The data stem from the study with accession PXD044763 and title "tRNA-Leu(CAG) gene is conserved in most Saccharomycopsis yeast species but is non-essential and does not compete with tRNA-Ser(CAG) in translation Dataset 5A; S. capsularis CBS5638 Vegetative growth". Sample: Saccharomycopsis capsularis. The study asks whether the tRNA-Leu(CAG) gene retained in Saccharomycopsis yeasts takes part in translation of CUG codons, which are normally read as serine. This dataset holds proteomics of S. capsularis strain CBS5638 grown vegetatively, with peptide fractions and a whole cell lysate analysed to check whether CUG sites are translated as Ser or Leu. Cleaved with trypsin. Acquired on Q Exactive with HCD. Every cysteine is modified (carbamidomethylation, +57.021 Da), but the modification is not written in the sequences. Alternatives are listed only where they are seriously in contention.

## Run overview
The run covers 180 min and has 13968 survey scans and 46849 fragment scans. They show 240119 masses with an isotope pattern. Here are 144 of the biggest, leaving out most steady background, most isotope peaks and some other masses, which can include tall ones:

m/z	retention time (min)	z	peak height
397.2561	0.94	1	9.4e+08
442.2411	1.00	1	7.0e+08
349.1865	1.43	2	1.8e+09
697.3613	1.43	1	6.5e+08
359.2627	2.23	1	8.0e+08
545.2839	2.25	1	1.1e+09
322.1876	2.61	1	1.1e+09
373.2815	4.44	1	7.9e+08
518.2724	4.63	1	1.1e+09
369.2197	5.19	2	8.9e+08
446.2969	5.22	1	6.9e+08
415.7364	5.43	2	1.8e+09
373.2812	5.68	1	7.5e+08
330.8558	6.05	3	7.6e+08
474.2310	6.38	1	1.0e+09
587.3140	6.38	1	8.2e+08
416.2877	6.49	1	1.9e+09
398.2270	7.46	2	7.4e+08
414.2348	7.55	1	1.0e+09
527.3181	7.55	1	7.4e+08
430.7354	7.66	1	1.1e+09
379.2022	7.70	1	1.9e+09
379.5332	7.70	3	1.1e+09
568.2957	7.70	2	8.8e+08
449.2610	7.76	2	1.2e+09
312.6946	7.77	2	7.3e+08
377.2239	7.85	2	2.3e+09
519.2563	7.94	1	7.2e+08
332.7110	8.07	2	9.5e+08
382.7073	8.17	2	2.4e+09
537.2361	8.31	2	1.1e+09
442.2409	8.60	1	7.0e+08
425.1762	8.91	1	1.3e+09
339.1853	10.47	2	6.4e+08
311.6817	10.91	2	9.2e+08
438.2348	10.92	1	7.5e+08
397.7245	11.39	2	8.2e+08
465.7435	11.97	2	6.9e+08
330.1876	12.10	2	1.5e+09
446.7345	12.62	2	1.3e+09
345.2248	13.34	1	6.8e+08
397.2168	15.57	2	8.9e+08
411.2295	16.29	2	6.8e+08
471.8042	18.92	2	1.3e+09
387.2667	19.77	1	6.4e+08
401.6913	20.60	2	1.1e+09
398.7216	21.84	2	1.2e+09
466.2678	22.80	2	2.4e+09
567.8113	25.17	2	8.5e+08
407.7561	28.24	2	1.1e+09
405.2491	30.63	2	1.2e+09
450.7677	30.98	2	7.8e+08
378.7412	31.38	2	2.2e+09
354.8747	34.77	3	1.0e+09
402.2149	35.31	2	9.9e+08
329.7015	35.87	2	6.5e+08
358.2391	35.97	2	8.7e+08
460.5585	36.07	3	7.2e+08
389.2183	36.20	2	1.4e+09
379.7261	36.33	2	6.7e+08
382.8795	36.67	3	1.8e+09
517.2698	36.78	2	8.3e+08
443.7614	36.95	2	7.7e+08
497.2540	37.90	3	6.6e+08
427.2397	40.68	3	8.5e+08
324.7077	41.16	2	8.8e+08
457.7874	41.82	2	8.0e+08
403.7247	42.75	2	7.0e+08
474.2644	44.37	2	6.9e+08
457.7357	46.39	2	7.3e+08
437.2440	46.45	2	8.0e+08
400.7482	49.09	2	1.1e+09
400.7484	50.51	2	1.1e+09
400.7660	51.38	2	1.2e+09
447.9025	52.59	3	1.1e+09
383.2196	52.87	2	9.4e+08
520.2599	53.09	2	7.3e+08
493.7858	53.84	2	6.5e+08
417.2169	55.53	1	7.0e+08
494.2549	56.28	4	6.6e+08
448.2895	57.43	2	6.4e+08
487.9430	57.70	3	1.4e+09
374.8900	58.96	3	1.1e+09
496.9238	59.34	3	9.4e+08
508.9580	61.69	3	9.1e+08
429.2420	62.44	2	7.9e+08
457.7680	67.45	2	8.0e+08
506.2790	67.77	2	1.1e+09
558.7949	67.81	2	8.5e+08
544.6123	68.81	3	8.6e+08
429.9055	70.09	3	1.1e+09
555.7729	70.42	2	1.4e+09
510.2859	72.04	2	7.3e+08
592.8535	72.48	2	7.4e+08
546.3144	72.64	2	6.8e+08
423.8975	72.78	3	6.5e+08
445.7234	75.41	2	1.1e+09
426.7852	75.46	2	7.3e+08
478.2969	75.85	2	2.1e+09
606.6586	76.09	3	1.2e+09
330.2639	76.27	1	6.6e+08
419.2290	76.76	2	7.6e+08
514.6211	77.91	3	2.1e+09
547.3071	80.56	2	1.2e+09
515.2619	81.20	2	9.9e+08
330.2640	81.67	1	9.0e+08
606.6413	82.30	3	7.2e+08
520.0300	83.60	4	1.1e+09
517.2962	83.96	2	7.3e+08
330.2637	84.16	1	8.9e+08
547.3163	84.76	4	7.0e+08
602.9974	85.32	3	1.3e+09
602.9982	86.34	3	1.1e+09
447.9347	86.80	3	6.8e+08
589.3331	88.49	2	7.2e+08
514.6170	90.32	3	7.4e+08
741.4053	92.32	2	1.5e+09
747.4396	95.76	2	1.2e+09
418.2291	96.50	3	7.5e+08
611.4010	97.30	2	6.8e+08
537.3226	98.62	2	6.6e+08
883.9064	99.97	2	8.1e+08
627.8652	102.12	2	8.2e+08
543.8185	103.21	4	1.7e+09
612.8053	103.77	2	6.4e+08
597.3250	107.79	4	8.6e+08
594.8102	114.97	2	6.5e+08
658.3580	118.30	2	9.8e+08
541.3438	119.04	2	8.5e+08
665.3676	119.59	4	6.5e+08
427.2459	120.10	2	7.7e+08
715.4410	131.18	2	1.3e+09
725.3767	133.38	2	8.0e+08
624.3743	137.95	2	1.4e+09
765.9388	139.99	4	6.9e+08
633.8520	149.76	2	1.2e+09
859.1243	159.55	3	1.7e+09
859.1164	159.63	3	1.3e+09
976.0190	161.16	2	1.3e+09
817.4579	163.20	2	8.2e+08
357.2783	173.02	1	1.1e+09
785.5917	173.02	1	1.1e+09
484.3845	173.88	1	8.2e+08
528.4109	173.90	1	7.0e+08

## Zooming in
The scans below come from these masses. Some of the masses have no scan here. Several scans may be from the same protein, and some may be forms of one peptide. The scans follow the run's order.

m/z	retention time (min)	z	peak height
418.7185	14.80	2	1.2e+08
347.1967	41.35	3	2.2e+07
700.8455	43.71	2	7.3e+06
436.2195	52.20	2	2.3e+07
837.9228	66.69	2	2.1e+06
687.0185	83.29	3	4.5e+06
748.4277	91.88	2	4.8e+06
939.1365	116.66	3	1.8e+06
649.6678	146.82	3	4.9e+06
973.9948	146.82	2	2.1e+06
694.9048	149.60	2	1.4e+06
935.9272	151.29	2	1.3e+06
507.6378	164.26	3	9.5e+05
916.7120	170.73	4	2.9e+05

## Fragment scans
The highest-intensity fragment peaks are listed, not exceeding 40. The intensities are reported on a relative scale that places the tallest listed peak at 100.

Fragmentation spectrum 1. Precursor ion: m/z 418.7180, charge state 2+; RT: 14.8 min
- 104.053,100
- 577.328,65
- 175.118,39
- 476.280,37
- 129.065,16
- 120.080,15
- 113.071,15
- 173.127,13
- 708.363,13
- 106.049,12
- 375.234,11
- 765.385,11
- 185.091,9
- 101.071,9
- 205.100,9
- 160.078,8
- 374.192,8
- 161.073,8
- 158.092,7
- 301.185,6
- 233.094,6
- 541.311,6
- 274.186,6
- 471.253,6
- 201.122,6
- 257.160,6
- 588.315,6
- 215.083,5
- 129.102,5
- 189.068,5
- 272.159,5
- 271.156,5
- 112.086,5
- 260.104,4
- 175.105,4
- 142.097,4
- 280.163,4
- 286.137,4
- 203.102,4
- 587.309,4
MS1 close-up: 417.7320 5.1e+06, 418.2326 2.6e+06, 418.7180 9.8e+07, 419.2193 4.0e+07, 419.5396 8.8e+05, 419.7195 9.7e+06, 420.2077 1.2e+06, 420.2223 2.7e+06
Likeliest peptide: AGMTTTVR (99%)
From: Large ribosomal subunit protein uL3 (DASC09_044400, A0AAV5QS49, Saccharomycopsis crataegensis)
Annotation: a2 at 101.071, M immonium at 104.053, R-NH3 immonium at 112.086, b2 at 129.065, y1-NH3 at 158.092, GM-CO internal at 161.073, TV-CO internal at 173.127, TT-CO internal at 175.105, y1 at 175.118, TT-H2O internal at 185.091, GM internal at 189.068, TV internal at 201.122, TT internal at 203.102, MT-CO internal at 205.100, MT-H2O internal at 215.083, MT internal at 233.094, y2-NH3 at 257.160, b3 at 260.104, y2 at 274.186, y5-H2O(2+) at 280.163, y7-H2O(2+) at 374.192, y3 at 375.234, y4 at 476.280, y5 at 577.328, y6 at 708.363, y7 at 765.385

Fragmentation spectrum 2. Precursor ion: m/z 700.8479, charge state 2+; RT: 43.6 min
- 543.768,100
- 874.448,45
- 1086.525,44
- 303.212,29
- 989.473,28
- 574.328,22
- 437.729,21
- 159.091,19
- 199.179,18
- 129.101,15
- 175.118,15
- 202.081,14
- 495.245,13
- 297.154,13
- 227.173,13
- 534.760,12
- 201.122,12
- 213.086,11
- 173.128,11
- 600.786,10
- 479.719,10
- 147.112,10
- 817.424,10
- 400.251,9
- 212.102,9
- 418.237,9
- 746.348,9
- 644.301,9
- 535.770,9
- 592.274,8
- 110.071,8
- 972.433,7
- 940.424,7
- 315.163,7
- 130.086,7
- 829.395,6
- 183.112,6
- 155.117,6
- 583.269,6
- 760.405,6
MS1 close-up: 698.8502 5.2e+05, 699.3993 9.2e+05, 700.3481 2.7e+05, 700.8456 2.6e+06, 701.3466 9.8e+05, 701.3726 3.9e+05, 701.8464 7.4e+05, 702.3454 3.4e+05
Likeliest peptide: LSNPN[Deamidated]GGWGVDRK (99%)
From: Ribosomal 60S subunit protein L7A (DASC09_000330, A0AAV5QD89, Saccharomycopsis crataegensis)
Annotation: y1-H2O at 129.101, y1-NH3 at 130.086, y1 at 147.112, W immonium at 159.091, a2 at 173.128, b2-H2O at 183.112, b2 at 201.122, SN internal at 202.081, NP internal at 212.102, PN[Deamidated] internal at 213.086, b3-H2O at 297.154, y2 at 303.212, b3 at 315.163, y3 at 418.237, y8(2+) at 437.729, y9(2+) at 495.245, y10-H2O(2+) at 534.760, y10(2+) at 543.768, y5 at 574.328, y11-NH3(2+) at 592.274, y11(2+) at 600.786, y12(2+) at 644.301, y6 at 760.405, y7 at 817.424, y8 at 874.448, y9-NH3 at 972.433, y9 at 989.473, y10 at 1086.525

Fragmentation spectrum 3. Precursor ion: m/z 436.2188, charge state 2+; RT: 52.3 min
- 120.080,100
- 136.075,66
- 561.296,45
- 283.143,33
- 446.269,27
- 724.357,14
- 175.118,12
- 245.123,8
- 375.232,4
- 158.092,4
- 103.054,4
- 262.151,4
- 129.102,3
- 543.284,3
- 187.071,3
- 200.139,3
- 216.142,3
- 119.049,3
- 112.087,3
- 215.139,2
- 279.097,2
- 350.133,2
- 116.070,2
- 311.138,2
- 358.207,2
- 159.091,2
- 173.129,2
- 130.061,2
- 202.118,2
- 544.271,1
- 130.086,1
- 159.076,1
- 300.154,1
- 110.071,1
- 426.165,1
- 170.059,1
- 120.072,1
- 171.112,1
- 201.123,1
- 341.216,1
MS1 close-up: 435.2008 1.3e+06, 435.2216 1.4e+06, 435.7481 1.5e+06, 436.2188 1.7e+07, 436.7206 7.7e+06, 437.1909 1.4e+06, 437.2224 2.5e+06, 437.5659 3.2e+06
Likeliest peptide: FYDLASR (80%); or FYDALSR (15%)
From: Dpc25 protein (DASC09_041380, A0AAV5QPL7, Saccharomycopsis crataegensis), if the peptide is right
Annotation under the best match: R-NH3 immonium at 112.087, F immonium at 120.080, Y immonium at 136.075, y1-NH3 at 158.092, AS internal at 159.076, y1 at 175.118, y2-NH3 at 245.123, y2 at 262.151, YD internal at 279.097, a2 at 283.143, DLA internal at 300.154, b2 at 311.138, b3 at 426.165, y4 at 446.269, y5-H2O at 543.284, y5-NH3 at 544.271, y5 at 561.296, y6 at 724.357

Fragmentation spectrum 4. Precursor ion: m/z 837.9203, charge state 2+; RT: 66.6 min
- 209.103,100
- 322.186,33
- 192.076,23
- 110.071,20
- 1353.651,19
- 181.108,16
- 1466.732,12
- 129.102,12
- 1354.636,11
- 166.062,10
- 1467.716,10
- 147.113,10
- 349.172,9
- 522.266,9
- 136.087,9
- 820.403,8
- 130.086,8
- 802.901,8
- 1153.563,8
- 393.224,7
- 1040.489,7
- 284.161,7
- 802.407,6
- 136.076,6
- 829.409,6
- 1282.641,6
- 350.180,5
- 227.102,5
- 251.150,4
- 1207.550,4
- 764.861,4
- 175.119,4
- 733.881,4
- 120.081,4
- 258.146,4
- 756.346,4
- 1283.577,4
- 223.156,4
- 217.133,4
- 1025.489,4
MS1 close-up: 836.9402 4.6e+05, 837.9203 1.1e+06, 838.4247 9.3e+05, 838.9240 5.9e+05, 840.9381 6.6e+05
Likeliest peptide: AHLAEIQLNGGSIADK with a potassium ion in place of a proton (+37.956 Da) (unlocalised) (40%)
From: Large ribosomal subunit protein uL3 (DASC09_044400, A0AAV5QS49, Saccharomycopsis crataegensis), if the peptide is right
Annotation: H immonium at 110.071, y1-H2O at 129.102, y1-NH3 at 130.086, y1 at 147.113, a2 at 181.108, b2 at 209.103, HL-CO internal at 223.156, HL internal at 251.150, GSI internal at 258.146, b3 at 322.186, b4 at 393.224, b5 at 522.266, b15-NH3(2+) at 756.346, b15(2+) at 764.861, y15(2+) at 802.407, y15(2+) M+1 at 802.901, precursor-NH3(2+) at 829.409, y10 at 1040.489, y11 at 1153.563, y13 at 1353.651, y14 at 1466.732

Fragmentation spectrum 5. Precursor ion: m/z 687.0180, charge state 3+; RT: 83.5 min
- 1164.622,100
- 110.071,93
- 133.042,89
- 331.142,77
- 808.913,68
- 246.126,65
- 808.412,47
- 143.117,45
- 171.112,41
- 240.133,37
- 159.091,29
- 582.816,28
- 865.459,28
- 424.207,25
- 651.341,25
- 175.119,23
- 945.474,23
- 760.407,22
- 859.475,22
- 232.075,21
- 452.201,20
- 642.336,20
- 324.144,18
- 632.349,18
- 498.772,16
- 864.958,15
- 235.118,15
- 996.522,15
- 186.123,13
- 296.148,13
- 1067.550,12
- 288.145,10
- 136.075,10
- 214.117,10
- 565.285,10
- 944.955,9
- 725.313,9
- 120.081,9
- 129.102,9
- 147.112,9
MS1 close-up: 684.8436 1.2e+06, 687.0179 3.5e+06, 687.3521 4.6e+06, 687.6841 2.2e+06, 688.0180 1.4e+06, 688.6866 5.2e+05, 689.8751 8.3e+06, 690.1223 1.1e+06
Likeliest peptide: no confident match

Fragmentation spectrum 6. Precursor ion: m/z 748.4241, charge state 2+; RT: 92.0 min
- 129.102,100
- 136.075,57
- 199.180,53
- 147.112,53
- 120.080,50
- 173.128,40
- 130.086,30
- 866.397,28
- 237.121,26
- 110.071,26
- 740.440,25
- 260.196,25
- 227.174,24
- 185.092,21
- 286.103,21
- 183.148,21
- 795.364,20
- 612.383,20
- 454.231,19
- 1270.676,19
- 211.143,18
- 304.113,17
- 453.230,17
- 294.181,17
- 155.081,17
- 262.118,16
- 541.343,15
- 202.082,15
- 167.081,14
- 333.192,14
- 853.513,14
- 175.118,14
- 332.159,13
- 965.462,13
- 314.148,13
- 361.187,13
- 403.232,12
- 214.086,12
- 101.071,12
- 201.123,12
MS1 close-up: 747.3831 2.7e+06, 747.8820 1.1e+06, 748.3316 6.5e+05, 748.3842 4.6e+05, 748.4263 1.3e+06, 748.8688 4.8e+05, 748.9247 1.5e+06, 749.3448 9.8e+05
Likeliest peptide: KYNAFVASE[Methyl]VLIK (30%)
From: Ribosomal protein (DASC09_042810, A0AAV5QQF4, Saccharomycopsis crataegensis), if the peptide is right
Annotation: F immonium at 120.080, y1-H2O at 129.102, y1-NH3 at 130.086, Y immonium at 136.075, y1 at 147.112, y2 at 260.196

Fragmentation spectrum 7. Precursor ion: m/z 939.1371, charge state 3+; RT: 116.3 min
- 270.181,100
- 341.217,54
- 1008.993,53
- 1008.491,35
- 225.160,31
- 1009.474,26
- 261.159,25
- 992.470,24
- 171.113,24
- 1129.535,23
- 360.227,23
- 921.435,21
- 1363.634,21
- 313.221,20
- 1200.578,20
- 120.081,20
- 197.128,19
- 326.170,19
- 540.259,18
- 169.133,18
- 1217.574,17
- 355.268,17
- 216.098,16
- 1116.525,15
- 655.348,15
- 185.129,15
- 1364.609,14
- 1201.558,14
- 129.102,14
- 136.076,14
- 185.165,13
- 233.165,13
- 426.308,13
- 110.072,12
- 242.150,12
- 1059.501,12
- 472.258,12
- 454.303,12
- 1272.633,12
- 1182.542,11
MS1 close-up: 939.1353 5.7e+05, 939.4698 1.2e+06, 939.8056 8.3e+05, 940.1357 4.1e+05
Likeliest peptide: LGVIAMNTPVEVDIYAHANSTNVSGSR (90%)
From: Acetyl-CoA hydrolase (DASC09_011680, A0AAV5QG76, Saccharomycopsis crataegensis)
Annotation: H immonium at 110.072, Y immonium at 136.076, b2 at 171.113, b3 at 270.181, PVE internal at 326.170, GVIA internal at 341.217, a5 at 426.308, b5 at 454.303, y9 at 921.435, y10 at 992.470, y19(2+) at 1008.491, y19(2+) M+1 at 1008.993, y11 at 1129.535, y12 at 1200.578, y13 at 1363.634

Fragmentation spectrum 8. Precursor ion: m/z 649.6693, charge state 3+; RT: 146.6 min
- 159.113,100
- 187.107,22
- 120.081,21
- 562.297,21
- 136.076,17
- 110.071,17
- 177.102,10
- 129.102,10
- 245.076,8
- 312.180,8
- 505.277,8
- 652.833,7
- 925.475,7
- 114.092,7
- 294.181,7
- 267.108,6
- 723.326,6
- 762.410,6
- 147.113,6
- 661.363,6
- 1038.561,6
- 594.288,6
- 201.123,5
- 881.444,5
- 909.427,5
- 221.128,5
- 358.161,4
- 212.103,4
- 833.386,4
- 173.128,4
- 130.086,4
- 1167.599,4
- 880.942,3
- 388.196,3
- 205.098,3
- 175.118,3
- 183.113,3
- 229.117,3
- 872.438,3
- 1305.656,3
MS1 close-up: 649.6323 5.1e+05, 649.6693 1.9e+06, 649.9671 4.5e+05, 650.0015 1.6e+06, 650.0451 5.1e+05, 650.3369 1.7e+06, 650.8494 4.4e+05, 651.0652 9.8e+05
Likeliest peptide: SVEDLVHEIYTVGPNFK (99%)
From: Ribosomal 60S subunit protein L7A (DASC09_000330, A0AAV5QD89, Saccharomycopsis crataegensis)
Annotation: H immonium at 110.071, F immonium at 120.081, y1-H2O at 129.102, y1-NH3 at 130.086, Y immonium at 136.076, y1 at 147.113, a2 at 159.113, TV-CO internal at 173.128, TV-H2O internal at 183.113, b2 at 187.107, TV internal at 201.123, PN internal at 212.103, VE internal at 229.117, ED internal at 245.076, HE internal at 267.108, y2 at 294.181, EDL internal at 358.161, y4 at 505.277, y5 at 562.297, y11(2+) at 652.833, y6 at 661.363, y7 at 762.410, y15-NH3(2+) at 872.438, y15(2+) at 880.942, y15(2+) M+1 at 881.444, b8 at 909.427, y8 at 925.475, y9 at 1038.561, y10 at 1167.599

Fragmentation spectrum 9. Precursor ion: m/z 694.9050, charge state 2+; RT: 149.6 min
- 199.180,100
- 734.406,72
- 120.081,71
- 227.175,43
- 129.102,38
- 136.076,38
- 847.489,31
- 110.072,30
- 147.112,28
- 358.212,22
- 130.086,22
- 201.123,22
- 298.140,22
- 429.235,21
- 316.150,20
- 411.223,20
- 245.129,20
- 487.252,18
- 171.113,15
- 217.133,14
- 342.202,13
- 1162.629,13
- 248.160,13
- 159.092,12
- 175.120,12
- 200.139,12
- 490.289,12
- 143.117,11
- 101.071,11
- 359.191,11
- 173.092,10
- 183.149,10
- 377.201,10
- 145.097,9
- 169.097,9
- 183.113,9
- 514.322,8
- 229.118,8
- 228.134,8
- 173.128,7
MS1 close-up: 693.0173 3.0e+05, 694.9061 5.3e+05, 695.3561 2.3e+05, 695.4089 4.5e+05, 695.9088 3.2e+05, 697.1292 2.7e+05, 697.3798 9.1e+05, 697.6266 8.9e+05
Likeliest peptide: unknown

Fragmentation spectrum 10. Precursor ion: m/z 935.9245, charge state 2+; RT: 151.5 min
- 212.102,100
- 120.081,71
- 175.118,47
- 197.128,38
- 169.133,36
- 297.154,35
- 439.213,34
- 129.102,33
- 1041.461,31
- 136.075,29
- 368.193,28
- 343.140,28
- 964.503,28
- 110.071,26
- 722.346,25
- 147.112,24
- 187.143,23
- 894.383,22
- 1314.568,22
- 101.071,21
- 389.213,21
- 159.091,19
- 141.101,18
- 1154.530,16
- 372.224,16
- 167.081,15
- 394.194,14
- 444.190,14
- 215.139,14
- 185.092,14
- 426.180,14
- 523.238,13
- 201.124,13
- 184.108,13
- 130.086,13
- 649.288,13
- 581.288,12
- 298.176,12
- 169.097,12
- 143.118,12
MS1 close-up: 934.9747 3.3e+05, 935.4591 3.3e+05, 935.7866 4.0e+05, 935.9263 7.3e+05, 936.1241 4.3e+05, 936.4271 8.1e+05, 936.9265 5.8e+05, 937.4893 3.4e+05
Likeliest peptide: PNMTICIFGDAFDVDR (99%)
From: Ribosomal protein (DASC09_042810, A0AAV5QQF4, Saccharomycopsis crataegensis)
Annotation: F immonium at 120.081, y1 at 175.118, a2 at 184.108, TI-CO internal at 187.143, TI-H2O internal at 197.128, b2 at 212.102, TI internal at 215.139, b3 at 343.140, y3 at 389.213, b4-H2O at 426.180, b4 at 444.190, y11-NH3(2+) at 649.288, y6 at 722.346, y8 at 894.383, y9 at 1041.461, y10 at 1154.530, y11 at 1314.568

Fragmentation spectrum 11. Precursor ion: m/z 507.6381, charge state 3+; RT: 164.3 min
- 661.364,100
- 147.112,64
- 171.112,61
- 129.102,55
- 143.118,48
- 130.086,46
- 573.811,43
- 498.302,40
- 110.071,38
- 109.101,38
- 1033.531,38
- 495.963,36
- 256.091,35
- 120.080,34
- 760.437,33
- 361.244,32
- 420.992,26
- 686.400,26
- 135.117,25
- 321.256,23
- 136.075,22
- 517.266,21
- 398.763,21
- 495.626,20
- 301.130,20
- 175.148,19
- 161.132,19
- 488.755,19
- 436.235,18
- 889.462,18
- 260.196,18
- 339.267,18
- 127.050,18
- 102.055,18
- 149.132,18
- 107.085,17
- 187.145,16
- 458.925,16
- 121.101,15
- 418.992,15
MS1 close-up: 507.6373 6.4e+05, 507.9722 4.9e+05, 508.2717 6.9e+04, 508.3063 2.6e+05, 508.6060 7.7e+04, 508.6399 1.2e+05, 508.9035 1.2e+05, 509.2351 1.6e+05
Likeliest peptide: KIYSYYLSKLIK at M+2 (30%)
From: Nuclear pore complex protein (DASC09_046450, A0AAV5QRX7, Saccharomycopsis crataegensis), if the peptide is right
Annotation: y1-H2O at 129.102, y1-NH3 at 130.086, Y immonium at 136.075, y1 at 147.112, y3(2+) at 187.145, y2 at 260.196, b9(2+) at 573.811

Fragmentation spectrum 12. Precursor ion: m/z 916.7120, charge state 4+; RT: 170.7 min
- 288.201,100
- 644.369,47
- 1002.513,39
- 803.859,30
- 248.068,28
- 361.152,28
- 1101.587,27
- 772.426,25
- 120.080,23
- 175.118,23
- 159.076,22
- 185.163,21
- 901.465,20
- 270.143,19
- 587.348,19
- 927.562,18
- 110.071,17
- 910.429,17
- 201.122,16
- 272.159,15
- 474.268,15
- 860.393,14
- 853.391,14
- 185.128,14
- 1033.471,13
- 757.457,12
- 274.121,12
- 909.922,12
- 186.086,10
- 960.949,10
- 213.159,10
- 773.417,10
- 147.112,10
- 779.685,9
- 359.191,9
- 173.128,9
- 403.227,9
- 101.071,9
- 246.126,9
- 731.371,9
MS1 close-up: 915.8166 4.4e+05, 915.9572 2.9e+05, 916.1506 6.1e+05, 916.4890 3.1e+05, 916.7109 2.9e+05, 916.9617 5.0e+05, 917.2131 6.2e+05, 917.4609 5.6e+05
Likeliest peptide: no peptide assigned

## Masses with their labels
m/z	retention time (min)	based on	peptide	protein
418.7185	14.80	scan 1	AGMTTTVR	Large ribosomal subunit protein uL3 (A0AAV5QS49)
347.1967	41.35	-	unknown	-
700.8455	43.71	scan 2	LSNPN[Deamidated]GGWGVDRK	Ribosomal 60S subunit protein L7A (A0AAV5QD89)
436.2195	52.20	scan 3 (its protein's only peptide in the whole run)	FYDLASR (uncertain)	Dpc25 protein (A0AAV5QPL7), if the peptide is right (rests on one peptide)
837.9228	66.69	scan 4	AHLAEIQLNGGSIADK and a potassium ion in place of a proton (+37.956 Da), position not fixed by the fragments (only a guess)	Large ribosomal subunit protein uL3 (A0AAV5QS49), if the peptide is right
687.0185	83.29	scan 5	unknown	-
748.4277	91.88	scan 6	KYNAFVASE[Methyl]VLIK (only a guess)	Ribosomal protein (A0AAV5QQF4), if the peptide is right
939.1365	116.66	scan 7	LGVIAMNTPVEVDIYAHANSTNVSGSR	Acetyl-CoA hydrolase (A0AAV5QG76)
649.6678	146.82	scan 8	SVEDLVHEIYTVGPNFK	Ribosomal 60S subunit protein L7A (A0AAV5QD89)
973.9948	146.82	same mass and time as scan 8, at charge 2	SVEDLVHEIYTVGPNFK	Ribosomal 60S subunit protein L7A (A0AAV5QD89)
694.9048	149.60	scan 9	unknown	-
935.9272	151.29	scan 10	PNMTICIFGDAFDVDR	Ribosomal protein (A0AAV5QQF4)
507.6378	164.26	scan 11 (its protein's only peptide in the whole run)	KIYSYYLSKLIK at M+2 (only a guess)	Nuclear pore complex protein (A0AAV5QRX7), if the peptide is right (rests on one peptide)
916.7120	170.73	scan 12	unknown	-

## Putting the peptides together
- Scans 2 and 8: 2 peptides of Ribosomal 60S subunit protein L7A (DASC09_000330, A0AAV5QD89, Saccharomycopsis crataegensis). These scans cover residues 190-206 and 217-229 of its 254 residues.